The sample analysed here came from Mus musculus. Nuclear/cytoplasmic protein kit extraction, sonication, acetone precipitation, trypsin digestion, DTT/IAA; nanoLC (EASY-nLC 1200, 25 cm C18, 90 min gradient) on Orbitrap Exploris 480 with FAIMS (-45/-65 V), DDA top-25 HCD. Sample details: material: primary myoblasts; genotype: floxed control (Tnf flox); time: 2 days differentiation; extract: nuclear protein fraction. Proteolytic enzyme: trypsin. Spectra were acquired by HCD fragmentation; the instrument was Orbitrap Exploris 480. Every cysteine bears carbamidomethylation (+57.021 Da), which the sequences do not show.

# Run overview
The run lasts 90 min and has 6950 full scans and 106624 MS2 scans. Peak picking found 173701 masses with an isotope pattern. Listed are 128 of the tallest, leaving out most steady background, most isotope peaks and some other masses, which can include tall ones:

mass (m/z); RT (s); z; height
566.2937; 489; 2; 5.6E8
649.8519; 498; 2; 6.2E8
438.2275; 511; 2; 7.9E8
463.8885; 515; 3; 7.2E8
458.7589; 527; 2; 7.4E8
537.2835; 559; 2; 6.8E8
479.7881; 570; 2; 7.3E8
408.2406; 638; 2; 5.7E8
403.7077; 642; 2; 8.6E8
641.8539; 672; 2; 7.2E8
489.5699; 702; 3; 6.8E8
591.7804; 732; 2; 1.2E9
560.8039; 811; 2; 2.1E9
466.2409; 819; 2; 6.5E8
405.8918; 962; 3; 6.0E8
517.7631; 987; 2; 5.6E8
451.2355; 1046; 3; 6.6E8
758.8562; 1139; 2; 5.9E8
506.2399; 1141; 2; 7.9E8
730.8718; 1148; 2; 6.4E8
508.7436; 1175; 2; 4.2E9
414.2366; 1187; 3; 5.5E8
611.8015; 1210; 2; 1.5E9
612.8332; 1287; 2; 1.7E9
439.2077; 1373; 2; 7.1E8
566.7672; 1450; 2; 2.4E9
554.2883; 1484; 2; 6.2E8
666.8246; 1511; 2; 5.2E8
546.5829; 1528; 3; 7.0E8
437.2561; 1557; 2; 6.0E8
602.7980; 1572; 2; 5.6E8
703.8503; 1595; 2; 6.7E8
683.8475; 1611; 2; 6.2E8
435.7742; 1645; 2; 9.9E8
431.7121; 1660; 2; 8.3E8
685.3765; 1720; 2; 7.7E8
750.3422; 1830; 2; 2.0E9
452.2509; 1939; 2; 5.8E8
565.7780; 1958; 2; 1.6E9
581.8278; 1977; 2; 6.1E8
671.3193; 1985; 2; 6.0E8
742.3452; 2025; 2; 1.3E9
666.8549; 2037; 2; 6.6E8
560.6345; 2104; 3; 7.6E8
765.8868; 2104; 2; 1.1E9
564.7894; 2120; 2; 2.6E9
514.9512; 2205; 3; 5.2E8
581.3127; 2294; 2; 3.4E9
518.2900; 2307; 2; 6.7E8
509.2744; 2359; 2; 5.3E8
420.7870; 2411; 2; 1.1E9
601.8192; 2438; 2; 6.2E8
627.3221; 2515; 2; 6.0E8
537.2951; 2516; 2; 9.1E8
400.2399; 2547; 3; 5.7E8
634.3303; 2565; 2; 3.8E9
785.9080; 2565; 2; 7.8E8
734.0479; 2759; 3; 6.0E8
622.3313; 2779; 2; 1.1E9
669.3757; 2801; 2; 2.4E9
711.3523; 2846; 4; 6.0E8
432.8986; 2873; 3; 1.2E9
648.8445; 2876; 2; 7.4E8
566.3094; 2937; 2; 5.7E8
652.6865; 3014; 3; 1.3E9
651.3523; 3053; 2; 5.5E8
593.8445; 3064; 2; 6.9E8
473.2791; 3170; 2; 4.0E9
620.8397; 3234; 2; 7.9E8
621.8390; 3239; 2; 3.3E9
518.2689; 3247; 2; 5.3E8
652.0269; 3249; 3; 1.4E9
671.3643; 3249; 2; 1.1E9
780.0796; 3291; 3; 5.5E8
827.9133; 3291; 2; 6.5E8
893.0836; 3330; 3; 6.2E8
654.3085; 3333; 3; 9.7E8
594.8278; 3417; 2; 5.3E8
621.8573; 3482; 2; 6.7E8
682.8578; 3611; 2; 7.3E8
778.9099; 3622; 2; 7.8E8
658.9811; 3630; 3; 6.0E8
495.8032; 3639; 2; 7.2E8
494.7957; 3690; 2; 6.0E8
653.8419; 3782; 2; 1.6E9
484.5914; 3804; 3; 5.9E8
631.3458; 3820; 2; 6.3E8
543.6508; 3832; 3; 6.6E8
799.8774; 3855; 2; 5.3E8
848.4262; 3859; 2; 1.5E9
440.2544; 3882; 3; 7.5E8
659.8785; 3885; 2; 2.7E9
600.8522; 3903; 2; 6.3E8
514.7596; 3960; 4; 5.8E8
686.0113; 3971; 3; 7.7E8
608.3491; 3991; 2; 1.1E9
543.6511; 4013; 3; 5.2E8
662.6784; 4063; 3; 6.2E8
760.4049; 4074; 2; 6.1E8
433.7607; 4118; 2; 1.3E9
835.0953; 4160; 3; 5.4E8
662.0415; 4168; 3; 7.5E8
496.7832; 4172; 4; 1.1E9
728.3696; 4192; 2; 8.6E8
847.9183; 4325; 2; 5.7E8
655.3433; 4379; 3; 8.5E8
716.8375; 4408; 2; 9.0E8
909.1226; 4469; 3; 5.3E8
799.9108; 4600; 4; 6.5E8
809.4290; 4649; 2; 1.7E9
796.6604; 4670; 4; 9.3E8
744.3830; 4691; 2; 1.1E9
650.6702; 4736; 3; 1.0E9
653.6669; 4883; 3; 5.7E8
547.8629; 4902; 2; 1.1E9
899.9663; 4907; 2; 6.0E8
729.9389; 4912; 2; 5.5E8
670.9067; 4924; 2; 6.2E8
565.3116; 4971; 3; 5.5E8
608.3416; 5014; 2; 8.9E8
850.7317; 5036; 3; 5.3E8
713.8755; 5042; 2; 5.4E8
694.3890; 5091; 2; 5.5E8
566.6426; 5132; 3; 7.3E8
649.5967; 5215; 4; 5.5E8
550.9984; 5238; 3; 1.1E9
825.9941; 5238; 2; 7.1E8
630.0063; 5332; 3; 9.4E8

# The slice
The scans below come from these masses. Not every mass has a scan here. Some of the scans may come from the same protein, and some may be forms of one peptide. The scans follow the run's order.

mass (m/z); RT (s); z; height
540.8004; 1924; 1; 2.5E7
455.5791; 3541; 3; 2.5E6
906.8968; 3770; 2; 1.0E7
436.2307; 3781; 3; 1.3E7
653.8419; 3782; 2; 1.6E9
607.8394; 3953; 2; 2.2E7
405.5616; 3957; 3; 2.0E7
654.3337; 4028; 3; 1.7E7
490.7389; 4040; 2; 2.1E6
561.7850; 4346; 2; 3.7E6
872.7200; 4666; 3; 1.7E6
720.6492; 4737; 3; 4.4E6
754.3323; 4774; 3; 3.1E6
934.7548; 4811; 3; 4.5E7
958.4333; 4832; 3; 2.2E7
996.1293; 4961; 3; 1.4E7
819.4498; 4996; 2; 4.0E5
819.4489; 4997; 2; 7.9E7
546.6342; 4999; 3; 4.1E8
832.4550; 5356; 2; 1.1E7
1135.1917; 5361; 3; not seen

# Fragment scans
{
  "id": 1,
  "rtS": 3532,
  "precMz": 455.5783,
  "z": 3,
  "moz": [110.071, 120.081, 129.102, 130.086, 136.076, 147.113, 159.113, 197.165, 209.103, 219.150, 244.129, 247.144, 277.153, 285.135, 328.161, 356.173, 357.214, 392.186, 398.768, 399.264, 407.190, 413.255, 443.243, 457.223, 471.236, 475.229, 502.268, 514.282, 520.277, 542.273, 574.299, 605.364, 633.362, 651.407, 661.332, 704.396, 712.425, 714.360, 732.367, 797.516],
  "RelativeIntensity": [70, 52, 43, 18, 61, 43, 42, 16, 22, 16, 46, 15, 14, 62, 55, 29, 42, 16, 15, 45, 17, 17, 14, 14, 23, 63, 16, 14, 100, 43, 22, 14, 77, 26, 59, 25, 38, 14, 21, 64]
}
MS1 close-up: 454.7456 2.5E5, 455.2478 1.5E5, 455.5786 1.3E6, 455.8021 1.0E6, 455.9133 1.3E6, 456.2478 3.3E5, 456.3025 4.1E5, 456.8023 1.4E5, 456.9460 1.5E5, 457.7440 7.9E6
First choice: KDLYLASVFHAT
P(correct): 99%
From: Serpin H1 (Serpinh1, P19324)
Peak identities: {"immonium H": 110.071, "immonium F": 120.081, "immonium Y": 136.076, "internal HA": 209.103, "internal VF-CO": 219.150, "b2": 244.129, "internal VF": 247.144, "internal LY": 277.153, "internal FH": 285.135, "y3": 328.161, "internal FHA": 356.173, "b3": 357.214, "y4-H2O": 457.223, "internal SVFH": 471.236, "y4": 475.229, "b4-H2O": 502.268, "b4": 520.277, "y5": 574.299, "a5": 605.364, "b5": 633.362, "y6": 661.332, "b6": 704.396, "y7-H2O": 714.360, "y7": 732.367}

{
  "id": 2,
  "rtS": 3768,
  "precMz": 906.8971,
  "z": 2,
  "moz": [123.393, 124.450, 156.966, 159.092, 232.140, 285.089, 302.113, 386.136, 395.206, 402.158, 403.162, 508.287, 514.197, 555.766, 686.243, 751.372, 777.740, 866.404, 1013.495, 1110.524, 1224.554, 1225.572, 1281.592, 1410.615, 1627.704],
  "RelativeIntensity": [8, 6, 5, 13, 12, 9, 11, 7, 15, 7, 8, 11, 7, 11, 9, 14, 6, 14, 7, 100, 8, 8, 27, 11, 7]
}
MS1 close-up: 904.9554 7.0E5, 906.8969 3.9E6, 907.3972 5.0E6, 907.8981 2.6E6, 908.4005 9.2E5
First choice: WDTEGNPFDQDIYGR
P(correct): 99%
From: Serpin H1 (Serpinh1, P19324)
Peak identities: {"immonium W": 159.092, "y2": 232.140, "b2": 302.113, "y3": 395.206, "b3": 403.162, "y4": 508.287, "b4-H2O": 514.197, "y9++": 555.766, "b6-NH3": 686.243, "y6": 751.372, "y7": 866.404, "y9": 1110.524, "y10": 1224.554, "y11": 1281.592, "y12": 1410.615}

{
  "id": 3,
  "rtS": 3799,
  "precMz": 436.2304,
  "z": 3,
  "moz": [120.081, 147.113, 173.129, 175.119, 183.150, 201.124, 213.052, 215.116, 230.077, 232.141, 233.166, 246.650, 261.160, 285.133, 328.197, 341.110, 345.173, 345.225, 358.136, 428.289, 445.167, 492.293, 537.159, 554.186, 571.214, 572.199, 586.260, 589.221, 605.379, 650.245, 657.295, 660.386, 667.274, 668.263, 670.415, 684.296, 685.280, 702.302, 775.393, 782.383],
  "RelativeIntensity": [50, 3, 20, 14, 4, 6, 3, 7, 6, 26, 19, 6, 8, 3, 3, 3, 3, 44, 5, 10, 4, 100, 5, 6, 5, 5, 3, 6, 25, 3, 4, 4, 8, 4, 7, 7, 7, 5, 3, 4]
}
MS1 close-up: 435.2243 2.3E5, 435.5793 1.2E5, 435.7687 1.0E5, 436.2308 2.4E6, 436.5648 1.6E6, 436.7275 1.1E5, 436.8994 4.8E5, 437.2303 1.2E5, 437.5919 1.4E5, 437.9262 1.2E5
First choice: DNQSGSLLFIGR
P(correct): 99%
From: Serpin H1 (Serpinh1, P19324)
Peak identities: {"immonium F": 120.081, "internal SL-CO": 173.129, "y1": 175.119, "internal SL": 201.124, "b2-NH3": 213.052, "y2-NH3": 215.116, "b2": 230.077, "y2": 232.141, "internal LF-CO": 233.166, "y4++": 246.650, "internal LF": 261.160, "y3-NH3": 328.197, "b3-NH3": 341.110, "y3": 345.225, "b3": 358.136, "b4": 445.167, "y4": 492.293, "b6-H2O": 571.214, "b6-NH3": 572.199, "b6": 589.221, "y5": 605.379, "b7-H2O": 684.296, "b7-NH3": 685.280, "b7": 702.302}

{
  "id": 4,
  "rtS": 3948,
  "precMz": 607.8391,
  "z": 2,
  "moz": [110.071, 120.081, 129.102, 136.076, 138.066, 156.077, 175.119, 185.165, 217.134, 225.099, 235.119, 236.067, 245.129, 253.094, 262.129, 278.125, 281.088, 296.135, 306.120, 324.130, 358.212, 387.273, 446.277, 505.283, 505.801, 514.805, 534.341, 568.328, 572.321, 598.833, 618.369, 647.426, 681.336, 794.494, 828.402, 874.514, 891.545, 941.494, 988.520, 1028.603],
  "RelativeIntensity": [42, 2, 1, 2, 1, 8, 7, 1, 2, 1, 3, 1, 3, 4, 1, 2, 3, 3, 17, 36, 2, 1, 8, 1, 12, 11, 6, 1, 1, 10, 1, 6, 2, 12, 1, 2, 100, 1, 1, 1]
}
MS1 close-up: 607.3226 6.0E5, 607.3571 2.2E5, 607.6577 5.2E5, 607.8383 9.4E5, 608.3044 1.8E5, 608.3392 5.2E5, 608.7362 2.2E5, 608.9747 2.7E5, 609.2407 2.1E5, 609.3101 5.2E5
First choice: ADHPFIFLVR
P(correct): 99%
From: Serpin H1 (Serpinh1, P19324)
Peak identities: {"immonium H": 110.071, "immonium F": 120.081, "y1": 175.119, "internal PF-CO": 217.134, "internal DH-CO": 225.099, "internal HP": 235.119, "internal PF": 245.129, "internal DH": 253.094, "a3": 296.135, "b3-H2O": 306.120, "b3": 324.130, "internal PFI": 358.212, "y3": 387.273, "y7++": 446.277, "internal PFIF": 505.283, "y8++": 514.805, "y4": 534.341, "y9++": 572.321, "precursor-H2O++": 598.833, "internal PFIFL": 618.369, "y5": 647.426, "b6": 681.336, "y6": 794.494, "b7": 828.402, "y7-NH3": 874.514, "y7": 891.545, "b8": 941.494, "y8": 1028.603}

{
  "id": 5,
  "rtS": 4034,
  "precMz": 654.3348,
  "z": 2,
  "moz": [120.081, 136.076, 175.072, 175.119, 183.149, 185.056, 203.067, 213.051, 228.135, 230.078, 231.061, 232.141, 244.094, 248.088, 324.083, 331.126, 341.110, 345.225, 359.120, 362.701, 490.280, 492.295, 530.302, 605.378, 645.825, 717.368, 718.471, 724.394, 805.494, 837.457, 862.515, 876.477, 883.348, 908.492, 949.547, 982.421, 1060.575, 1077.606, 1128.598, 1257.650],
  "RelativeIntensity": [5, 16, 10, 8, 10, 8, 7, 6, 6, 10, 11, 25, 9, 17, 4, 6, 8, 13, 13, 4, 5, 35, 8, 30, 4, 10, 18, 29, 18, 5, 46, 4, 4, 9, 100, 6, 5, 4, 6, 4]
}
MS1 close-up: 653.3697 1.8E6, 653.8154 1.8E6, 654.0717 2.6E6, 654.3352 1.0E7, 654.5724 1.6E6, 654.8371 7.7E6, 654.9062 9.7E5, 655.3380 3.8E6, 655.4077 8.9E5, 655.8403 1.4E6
Against scan 3, this peptide measures about 0.99 Da heavier. The peaks in common include that scan's y1, y2, y3, y4 and y5. Shifted by that mass: that scan's b2 to 231.061, b3 to 359.120.
First choice: DN(deam)QSGSLLFIGR
P(correct): 95%
From: Serpin H1 (Serpinh1, P19324)
Peak identities: {"immonium F": 120.081, "y1": 175.119, "a2": 203.067, "b2-H2O": 213.051, "b2": 231.061, "y2": 232.141, "internal N(deam)Q": 244.094, "a3": 331.126, "b3-H2O": 341.110, "y3": 345.225, "b3": 359.120, "y4": 492.295, "y10-H2O++": 530.302, "y5": 605.378, "precursor-NH3++": 645.825, "y7": 805.494, "y8": 862.515, "y9": 949.547, "y10-NH3": 1060.575, "y10": 1077.606}

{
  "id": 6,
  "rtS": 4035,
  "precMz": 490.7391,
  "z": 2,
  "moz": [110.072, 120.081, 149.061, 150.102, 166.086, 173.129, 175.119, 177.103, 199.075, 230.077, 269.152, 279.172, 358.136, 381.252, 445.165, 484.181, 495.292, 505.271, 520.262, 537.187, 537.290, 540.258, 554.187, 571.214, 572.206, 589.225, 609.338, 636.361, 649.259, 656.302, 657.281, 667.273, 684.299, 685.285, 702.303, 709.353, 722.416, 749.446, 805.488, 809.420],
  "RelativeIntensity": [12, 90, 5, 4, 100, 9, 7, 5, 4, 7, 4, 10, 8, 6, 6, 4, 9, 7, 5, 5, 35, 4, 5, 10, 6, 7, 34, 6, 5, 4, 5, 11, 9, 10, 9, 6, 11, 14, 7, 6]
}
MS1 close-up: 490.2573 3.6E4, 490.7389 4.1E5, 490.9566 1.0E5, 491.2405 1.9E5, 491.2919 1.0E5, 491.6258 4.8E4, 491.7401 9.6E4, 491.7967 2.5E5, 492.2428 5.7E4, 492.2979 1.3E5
Compared with scan 3, this peptide measures about 326.21 Da lighter. Recurring here: scan 3's b2, b3, b4, b6 and b7. Moved by the same mass: that scan's y4 to 166.086 (y1 here), y5 to 279.172 (y2 here).
First choice: DNQSGSLLF
P(correct): 99%
From: Serpin H1 (Serpinh1, P19324)
Peak identities: {"immonium F": 120.081, "y1": 166.086, "b2": 230.077, "y2": 279.172, "b3": 358.136, "b4": 445.165, "b5-H2O": 484.181, "b6-H2O": 571.214, "b6-NH3": 572.206, "b6": 589.225, "b7-H2O": 684.299, "b7-NH3": 685.285, "b7": 702.303}

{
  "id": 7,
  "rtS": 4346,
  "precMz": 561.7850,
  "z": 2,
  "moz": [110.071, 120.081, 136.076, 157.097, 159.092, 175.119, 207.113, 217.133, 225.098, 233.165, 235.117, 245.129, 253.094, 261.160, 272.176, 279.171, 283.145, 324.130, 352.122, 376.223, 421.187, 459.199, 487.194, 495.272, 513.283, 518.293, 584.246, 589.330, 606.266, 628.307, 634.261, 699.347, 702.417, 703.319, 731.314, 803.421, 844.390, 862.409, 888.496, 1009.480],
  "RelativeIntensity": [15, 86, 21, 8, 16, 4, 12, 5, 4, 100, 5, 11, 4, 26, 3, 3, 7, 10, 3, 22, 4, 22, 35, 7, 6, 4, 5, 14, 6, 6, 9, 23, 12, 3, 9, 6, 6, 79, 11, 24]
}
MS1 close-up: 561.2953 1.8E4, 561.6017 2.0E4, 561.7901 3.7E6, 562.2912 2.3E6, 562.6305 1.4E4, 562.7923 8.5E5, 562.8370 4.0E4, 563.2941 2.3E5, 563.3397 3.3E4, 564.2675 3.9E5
First choice: LFYADHPFI
P(correct): 99%
From: Serpin H1 (Serpinh1, P19324)
Peak identities: {"immonium H": 110.071, "immonium F": 120.081, "immonium Y": 136.076, "internal PF-CO": 217.133, "internal DH-CO": 225.098, "a2": 233.165, "internal HP": 235.117, "internal PF": 245.129, "internal DH": 253.094, "b2": 261.160, "y2": 279.171, "internal ADH": 324.130, "y3": 376.223, "internal ADHP": 421.187, "internal YADH": 487.194, "y4-H2O": 495.272, "y4": 513.283, "y5": 628.307, "y6": 699.347, "y7": 862.409, "y8": 1009.480}

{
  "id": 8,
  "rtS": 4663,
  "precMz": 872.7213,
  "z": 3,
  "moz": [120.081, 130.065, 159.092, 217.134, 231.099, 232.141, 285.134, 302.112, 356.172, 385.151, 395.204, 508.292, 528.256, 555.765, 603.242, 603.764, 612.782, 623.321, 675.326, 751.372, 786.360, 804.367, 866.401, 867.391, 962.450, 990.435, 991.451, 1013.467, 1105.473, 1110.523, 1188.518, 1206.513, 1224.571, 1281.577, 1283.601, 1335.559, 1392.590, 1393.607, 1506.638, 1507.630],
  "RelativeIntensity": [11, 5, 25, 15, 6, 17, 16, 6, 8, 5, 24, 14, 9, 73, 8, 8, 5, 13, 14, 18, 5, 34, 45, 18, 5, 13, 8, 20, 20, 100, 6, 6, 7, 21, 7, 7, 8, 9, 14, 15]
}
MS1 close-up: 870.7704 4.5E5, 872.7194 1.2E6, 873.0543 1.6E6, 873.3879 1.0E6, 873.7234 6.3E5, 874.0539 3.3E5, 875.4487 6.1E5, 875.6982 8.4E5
Compared with scan 2, the neutral mass is about 803.36 Da heavier. Recurring here: that scan's y3, y4, y6, y7, y9, y9++, y10 and y11. Shifted by that mass: scan 2's b2 to 1105.473 (b9 here), b3 to 1206.513 (b10 here).
First choice: FHATAFEWDTEGNPFDQDIYGR
P(correct): 99%
From: Serpin H1 (Serpinh1, P19324)
Peak identities: {"immonium F": 120.081, "immonium W": 159.092, "internal TE": 231.099, "y2": 232.141, "b2": 285.134, "internal WD": 302.112, "b3": 356.172, "y3": 395.204, "y4": 508.292, "b5": 528.256, "y9++": 555.765, "internal PFDQD": 603.242, "b10++": 603.764, "y10++": 612.782, "y5": 623.321, "b6": 675.326, "y6": 751.372, "b7-H2O": 786.360, "b7": 804.367, "y7": 866.401, "a8": 962.450, "b8": 990.435, "y8": 1013.467, "b9": 1105.473, "y9": 1110.523, "b10-H2O": 1188.518, "b10": 1206.513, "y10": 1224.571, "y11": 1281.577, "b11": 1335.559, "b12": 1392.590, "y12-NH3": 1393.607, "b13": 1506.638, "b13 iso1": 1507.630}

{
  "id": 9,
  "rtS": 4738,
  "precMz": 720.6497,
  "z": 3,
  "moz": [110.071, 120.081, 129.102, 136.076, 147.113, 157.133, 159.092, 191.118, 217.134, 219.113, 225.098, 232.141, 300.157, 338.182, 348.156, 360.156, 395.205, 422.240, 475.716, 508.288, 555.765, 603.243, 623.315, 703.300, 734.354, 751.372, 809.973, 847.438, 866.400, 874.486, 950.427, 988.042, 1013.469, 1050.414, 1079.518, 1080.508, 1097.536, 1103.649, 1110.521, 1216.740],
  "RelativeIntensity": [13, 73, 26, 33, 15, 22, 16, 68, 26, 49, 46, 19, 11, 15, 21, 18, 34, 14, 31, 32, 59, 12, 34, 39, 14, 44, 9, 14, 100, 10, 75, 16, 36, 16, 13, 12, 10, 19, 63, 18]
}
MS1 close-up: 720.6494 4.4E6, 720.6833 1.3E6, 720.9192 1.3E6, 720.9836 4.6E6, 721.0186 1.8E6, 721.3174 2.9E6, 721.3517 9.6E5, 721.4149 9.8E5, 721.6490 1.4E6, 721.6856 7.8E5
Against scan 2, the neutral mass is about 347.15 Da heavier. Shared peaks include that scan's y2, y3, y4, y6, y7, y9 and y9++.
First choice: AFEWDTEGNPFDQDIYGR
P(correct): 99%
From: Serpin H1 (Serpinh1, P19324)
Peak identities: {"immonium F": 120.081, "immonium Y": 136.076, "immonium W": 159.092, "a2": 191.118, "b2": 219.113, "y2": 232.141, "b3": 348.156, "internal PFD": 360.156, "y3": 395.205, "y4": 508.288, "y9++": 555.765, "internal PFDQD": 603.243, "y5": 623.315, "y6": 751.372, "y7": 866.400, "y8": 1013.469, "b9": 1050.414, "y9": 1110.521}

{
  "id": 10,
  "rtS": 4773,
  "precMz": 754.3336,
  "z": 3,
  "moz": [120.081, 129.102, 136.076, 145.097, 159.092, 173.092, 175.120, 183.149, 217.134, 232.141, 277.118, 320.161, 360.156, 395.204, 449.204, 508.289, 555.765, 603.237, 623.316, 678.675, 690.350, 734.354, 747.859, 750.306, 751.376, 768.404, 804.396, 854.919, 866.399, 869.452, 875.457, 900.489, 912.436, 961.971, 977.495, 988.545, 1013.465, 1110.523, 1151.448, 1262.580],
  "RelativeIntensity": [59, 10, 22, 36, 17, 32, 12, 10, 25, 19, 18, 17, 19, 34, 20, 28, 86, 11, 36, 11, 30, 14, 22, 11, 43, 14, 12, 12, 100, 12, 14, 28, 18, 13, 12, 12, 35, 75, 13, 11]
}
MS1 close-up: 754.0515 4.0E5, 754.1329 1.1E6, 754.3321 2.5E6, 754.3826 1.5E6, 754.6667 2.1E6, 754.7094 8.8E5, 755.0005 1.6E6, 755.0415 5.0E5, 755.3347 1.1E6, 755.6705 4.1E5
Against scan 9, this peptide measures about 101.05 Da heavier. The peaks in common include scan 9's y3, y4, y5, y6, y7, y8, y9 and y9++. Moved by the same mass: that scan's b2 to 320.161 (b3 here), b3 to 449.204 (b4 here).
First choice: TAFEWDTEGNPFDQDIYGR
P(correct): 99%
From: Serpin H1 (Serpinh1, P19324)
Peak identities: {"immonium F": 120.081, "immonium Y": 136.076, "a2": 145.097, "immonium W": 159.092, "b2": 173.092, "y1": 175.120, "y2": 232.141, "internal FE": 277.118, "b3": 320.161, "internal PFD": 360.156, "y3": 395.204, "b4": 449.204, "y4": 508.289, "y9++": 555.765, "internal PFDQD": 603.237, "y5": 623.316, "y6-NH3": 734.354, "b6": 750.306, "y6": 751.376, "y7": 866.399, "y8": 1013.465, "y9": 1110.523}

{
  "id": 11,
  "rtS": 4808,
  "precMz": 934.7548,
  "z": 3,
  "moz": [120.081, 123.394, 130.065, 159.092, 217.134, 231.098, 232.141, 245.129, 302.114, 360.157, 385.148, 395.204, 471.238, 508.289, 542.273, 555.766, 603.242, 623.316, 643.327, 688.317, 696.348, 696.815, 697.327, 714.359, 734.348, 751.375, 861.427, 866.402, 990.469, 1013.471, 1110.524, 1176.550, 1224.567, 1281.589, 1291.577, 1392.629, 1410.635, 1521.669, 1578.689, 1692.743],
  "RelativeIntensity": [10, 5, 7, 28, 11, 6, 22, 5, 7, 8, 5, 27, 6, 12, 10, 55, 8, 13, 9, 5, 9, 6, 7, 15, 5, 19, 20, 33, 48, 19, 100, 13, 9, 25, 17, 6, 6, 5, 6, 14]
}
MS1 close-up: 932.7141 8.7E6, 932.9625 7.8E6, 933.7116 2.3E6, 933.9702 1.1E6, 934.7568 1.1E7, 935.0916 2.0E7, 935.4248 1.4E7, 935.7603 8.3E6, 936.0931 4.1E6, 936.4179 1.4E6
Against scan 8, this peptide measures about 186.10 Da heavier. The peaks in common include that scan's y5, y6, y7, y8, y9, y9++, y10 and y11. Moved by the same mass: scan 8's b2 to 471.238 (b4 here), b3 to 542.273 (b5 here), b5 to 714.359 (b7 here), b6 to 861.427 (b8 here), b7 to 990.469 (b9 here).
First choice: SVFHATAFEWDTEGNPFDQDIYGR
P(correct): 99%
From: Serpin H1 (Serpinh1, P19324)
Peak identities: {"immonium F": 120.081, "immonium W": 159.092, "internal PF-CO": 217.134, "internal TE": 231.098, "y2": 232.141, "internal PF": 245.129, "internal WD": 302.114, "internal PFD": 360.157, "y3": 395.204, "b4": 471.238, "y4": 508.289, "b5": 542.273, "y9++": 555.766, "internal PFDQD": 603.242, "y5": 623.316, "b6": 643.327, "b7-H2O": 696.348, "b12++": 696.815, "b7": 714.359, "y6-NH3": 734.348, "y6": 751.375, "b8": 861.427, "y7": 866.402, "b9": 990.469, "y8": 1013.471, "y9": 1110.524, "b10": 1176.550, "y10": 1224.567, "y11": 1281.589, "b11": 1291.577, "b12": 1392.629, "y12": 1410.635, "b13": 1521.669, "b14": 1578.689, "b15": 1692.743}

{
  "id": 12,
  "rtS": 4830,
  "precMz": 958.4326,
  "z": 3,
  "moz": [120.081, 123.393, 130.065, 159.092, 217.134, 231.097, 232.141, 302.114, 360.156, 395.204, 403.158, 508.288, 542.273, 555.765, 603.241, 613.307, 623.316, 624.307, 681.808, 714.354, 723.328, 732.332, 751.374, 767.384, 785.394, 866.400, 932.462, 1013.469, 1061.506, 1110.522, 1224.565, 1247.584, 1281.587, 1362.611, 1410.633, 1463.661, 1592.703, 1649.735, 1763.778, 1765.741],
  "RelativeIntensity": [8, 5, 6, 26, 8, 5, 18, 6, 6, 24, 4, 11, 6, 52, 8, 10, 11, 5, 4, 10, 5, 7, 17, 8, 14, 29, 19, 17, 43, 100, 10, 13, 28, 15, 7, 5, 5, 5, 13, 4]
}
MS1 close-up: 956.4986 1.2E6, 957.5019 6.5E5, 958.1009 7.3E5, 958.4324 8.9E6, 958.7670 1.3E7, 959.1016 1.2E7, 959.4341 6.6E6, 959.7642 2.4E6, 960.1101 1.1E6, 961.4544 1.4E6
Against scan 11, the neutral mass is about 71.03 Da heavier. Shared peaks include scan 11's y6, y7, y8, y9, y9++, y10, y11 and y12. Moved by the same mass: scan 11's b4 to 542.273 (b5 here), b5 to 613.307 (b6 here), b6 to 714.354 (b7 here), b7 to 785.394 (b8 here), b8 to 932.462 (b9 here).
First choice: ASVFHATAFEWDTEGNPFDQDIYGR
P(correct): 99%
From: Serpin H1 (Serpinh1, P19324)
Peak identities: {"immonium F": 120.081, "immonium W": 159.092, "internal TE": 231.097, "y2": 232.141, "internal WD": 302.114, "internal PFD": 360.156, "y3": 395.204, "y4": 508.288, "b5": 542.273, "y9++": 555.765, "internal PFDQD": 603.241, "b6": 613.307, "y5": 623.316, "b12++": 681.808, "b7": 714.354, "b13-H2O++": 723.328, "b13++": 732.332, "y6": 751.374, "b8-H2O": 767.384, "b8": 785.394, "y7": 866.400, "b9": 932.462, "y8": 1013.469, "b10": 1061.506, "y9": 1110.522, "y10": 1224.565, "b11": 1247.584, "y11": 1281.587, "b12": 1362.611, "y12": 1410.633, "b13": 1463.661, "b14": 1592.703, "b15": 1649.735, "b16": 1763.778}

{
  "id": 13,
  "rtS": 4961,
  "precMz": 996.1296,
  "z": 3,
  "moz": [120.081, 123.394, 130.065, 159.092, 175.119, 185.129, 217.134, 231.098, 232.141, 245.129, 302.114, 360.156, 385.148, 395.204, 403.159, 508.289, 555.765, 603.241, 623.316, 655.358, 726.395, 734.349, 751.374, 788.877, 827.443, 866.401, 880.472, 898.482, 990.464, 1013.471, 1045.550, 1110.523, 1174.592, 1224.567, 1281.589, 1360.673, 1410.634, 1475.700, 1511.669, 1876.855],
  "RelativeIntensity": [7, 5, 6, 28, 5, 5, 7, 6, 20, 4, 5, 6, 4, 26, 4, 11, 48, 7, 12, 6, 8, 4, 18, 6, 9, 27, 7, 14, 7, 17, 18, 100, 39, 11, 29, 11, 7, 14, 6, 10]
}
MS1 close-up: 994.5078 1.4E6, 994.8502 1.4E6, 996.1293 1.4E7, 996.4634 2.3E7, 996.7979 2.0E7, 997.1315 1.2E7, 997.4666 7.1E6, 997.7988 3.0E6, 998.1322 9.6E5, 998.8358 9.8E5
Against scan 12, the neutral mass is about 113.09 Da heavier. The peaks in common include that scan's y6, y7, y8, y9, y9++, y10, y11 and y12. Shifted by that mass: that scan's b5 to 655.358 (b6 here), b6 to 726.395 (b7 here), b7 to 827.443 (b8 here), b8 to 898.482 (b9 here), b9 to 1045.550 (b10 here).
First choice: LASVFHATAFEWDTEGNPFDQDIYGR
P(correct): 99%
From: Serpin H1 (Serpinh1, P19324)
Peak identities: {"immonium F": 120.081, "immonium W": 159.092, "y1": 175.119, "b2": 185.129, "internal PF-CO": 217.134, "internal TE": 231.098, "y2": 232.141, "internal PF": 245.129, "internal WD": 302.114, "internal PFD": 360.156, "internal WDT-H2O": 385.148, "y3": 395.204, "internal WDT": 403.159, "y4": 508.289, "y9++": 555.765, "internal PFDQD": 603.241, "y5": 623.316, "b6": 655.358, "b7": 726.395, "y6-NH3": 734.349, "y6": 751.374, "b14++": 788.877, "b8": 827.443, "y7": 866.401, "b9-H2O": 880.472, "b9": 898.482, "y8": 1013.471, "b10": 1045.550, "y9": 1110.523, "b11": 1174.592, "y10": 1224.567, "y11": 1281.589, "b12": 1360.673, "y12": 1410.634, "b13": 1475.700, "y13": 1511.669, "b17": 1876.855}

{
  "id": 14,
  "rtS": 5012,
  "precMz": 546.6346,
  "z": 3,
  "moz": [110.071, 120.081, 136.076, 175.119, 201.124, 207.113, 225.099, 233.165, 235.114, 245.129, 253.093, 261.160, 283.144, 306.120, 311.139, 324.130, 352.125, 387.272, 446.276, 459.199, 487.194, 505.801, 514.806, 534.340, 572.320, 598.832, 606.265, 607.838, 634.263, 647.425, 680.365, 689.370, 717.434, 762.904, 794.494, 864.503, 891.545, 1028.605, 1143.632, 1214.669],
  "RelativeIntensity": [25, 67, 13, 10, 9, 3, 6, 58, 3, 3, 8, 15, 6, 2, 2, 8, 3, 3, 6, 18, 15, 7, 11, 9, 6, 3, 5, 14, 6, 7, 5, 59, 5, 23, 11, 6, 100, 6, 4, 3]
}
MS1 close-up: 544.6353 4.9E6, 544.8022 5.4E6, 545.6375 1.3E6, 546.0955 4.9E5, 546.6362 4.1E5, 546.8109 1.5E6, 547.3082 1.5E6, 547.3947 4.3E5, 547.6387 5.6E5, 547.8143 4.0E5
Relative to scan 4, this peptide measures about 423.22 Da heavier. The peaks in common include that scan's y4, y5, y6, y7, y7++, y8, y8++ and y9++.
First choice: LFYADHPFIFLVR
P(correct): 99%
From: Serpin H1 (Serpinh1, P19324)
Peak identities: {"immonium H": 110.071, "immonium F": 120.081, "immonium Y": 136.076, "y1": 175.119, "internal DH-CO": 225.099, "a2": 233.165, "internal PF": 245.129, "internal DH": 253.093, "b2": 261.160, "internal FY-CO": 283.144, "internal FY": 311.139, "internal ADH": 324.130, "y3": 387.272, "y7++": 446.276, "internal YADH": 487.194, "y8++": 514.806, "y4": 534.340, "y9++": 572.320, "y10-H2O++": 598.832, "y10++": 607.838, "y5": 647.425, "y11-H2O++": 680.365, "y11++": 689.370, "internal PFIFLV": 717.434, "y12++": 762.904, "y6": 794.494, "y7": 891.545, "y8": 1028.605, "y9": 1143.632, "y10": 1214.669}

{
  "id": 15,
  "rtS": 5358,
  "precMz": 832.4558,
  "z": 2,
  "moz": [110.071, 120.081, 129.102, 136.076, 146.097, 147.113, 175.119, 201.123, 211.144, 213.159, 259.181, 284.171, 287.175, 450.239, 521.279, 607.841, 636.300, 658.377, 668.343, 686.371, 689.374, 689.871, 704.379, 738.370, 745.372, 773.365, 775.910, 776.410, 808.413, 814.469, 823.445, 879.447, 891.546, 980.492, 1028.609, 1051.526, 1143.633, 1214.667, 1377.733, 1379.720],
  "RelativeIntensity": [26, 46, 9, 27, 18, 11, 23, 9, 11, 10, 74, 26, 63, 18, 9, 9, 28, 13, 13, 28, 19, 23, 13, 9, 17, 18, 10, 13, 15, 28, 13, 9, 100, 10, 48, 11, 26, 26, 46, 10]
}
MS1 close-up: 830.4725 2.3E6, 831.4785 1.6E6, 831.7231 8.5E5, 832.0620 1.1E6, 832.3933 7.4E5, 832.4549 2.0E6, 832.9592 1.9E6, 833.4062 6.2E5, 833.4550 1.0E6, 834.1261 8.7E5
First choice: (+26)-LFYADHPFIFLVR
P(correct): 30%
Not ruled out: something else - 70%
From: Serpin H1 (Serpinh1, P19324), if the peptide is right
Peak identities: {"immonium H": 110.071, "immonium F": 120.081, "immonium Y": 136.076, "y1": 175.119, "internal LV": 213.159, "a2": 259.181, "b2": 287.175, "b3": 450.239, "b4": 521.279, "y10++": 607.841, "b5": 636.300, "y11++": 689.374, "y11++ iso1": 689.871, "a6": 745.372, "b6": 773.365, "precursor-H2O++": 823.445, "y7": 891.546, "y8": 1028.609, "y9": 1143.633, "y10": 1214.667, "y11": 1377.733}

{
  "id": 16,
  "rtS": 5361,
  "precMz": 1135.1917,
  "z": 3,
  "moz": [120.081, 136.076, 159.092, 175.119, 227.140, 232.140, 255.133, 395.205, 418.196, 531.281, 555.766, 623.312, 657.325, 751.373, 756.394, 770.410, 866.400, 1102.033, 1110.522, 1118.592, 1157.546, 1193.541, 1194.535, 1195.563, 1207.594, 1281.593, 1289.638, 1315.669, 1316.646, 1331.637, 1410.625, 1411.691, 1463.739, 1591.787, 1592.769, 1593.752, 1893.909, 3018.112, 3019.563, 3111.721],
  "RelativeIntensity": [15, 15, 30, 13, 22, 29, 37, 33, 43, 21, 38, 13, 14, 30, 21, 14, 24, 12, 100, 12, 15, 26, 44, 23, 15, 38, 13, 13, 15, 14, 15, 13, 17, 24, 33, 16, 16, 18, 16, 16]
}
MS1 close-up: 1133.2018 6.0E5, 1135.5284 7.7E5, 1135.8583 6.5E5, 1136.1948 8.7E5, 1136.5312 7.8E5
Compared with scan 13, this peptide measures about 417.19 Da heavier. Recurring here: scan 13's y3, y5, y6, y7, y9, y9++, y11 and y12. Shifted by that mass: scan 13's b9 to 1315.669 (b12 here), b11 to 1591.787 (b14 here).
First choice: (+26)-DLYLASVFHATAFEWDTEGNPFDQDIYGR
P(correct): 75%
Not ruled out: something else - 25%
From: Serpin H1 (Serpinh1, P19324), if the peptide is right
Peak identities: {"immonium F": 120.081, "immonium Y": 136.076, "immonium W": 159.092, "y1": 175.119, "a2": 227.140, "y2": 232.140, "b2": 255.133, "y3": 395.205, "b3": 418.196, "b4": 531.281, "y9++": 555.766, "y5": 623.312, "y6": 751.373, "b7-H2O": 770.410, "y7": 866.400, "y9": 1110.522, "y11": 1281.593, "b12": 1315.669, "y12": 1410.625, "b14": 1591.787}

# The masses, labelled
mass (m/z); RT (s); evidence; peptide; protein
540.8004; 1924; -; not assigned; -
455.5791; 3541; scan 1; KDLYLASVFHAT; Serpinh1
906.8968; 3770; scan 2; WDTEGNPFDQDIYGR; Serpinh1
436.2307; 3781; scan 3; DNQSGSLLFIGR; Serpinh1
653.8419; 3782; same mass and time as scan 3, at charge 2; DNQSGSLLFIGR; Serpinh1
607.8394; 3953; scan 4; ADHPFIFLVR; Serpinh1
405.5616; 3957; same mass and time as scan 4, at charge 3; ADHPFIFLVR; Serpinh1
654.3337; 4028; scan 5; DN(deam)QSGSLLFIGR; Serpinh1
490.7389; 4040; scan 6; DNQSGSLLF; Serpinh1
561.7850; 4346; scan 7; LFYADHPFI; Serpinh1
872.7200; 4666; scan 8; FHATAFEWDTEGNPFDQDIYGR; Serpinh1
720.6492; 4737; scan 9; AFEWDTEGNPFDQDIYGR; Serpinh1
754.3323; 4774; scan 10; TAFEWDTEGNPFDQDIYGR; Serpinh1
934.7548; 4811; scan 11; SVFHATAFEWDTEGNPFDQDIYGR; Serpinh1
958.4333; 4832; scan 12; ASVFHATAFEWDTEGNPFDQDIYGR; Serpinh1
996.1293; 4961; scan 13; LASVFHATAFEWDTEGNPFDQDIYGR; Serpinh1
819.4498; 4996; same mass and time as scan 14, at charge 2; LFYADHPFIFLVR; Serpinh1
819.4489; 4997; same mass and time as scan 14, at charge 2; LFYADHPFIFLVR; Serpinh1
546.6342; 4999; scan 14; LFYADHPFIFLVR; Serpinh1
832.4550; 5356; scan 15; (+26)-LFYADHPFIFLVR (only a guess); Serpinh1, if the peptide is right
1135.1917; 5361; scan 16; (+26)-DLYLASVFHATAFEWDTEGNPFDQDIYGR (uncertain); Serpinh1, if the peptide is right

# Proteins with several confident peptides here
- Scans 1, 2, 3, 4, 5, 6, 7, 8, 9, 10, 11, 12, 13 and 14: 13 peptides of Serpin H1 (Serpinh1, P19324). These scans cover residues 343-372 and 380-404 of its 417 residues. Scans 15 and 16 may belong here too.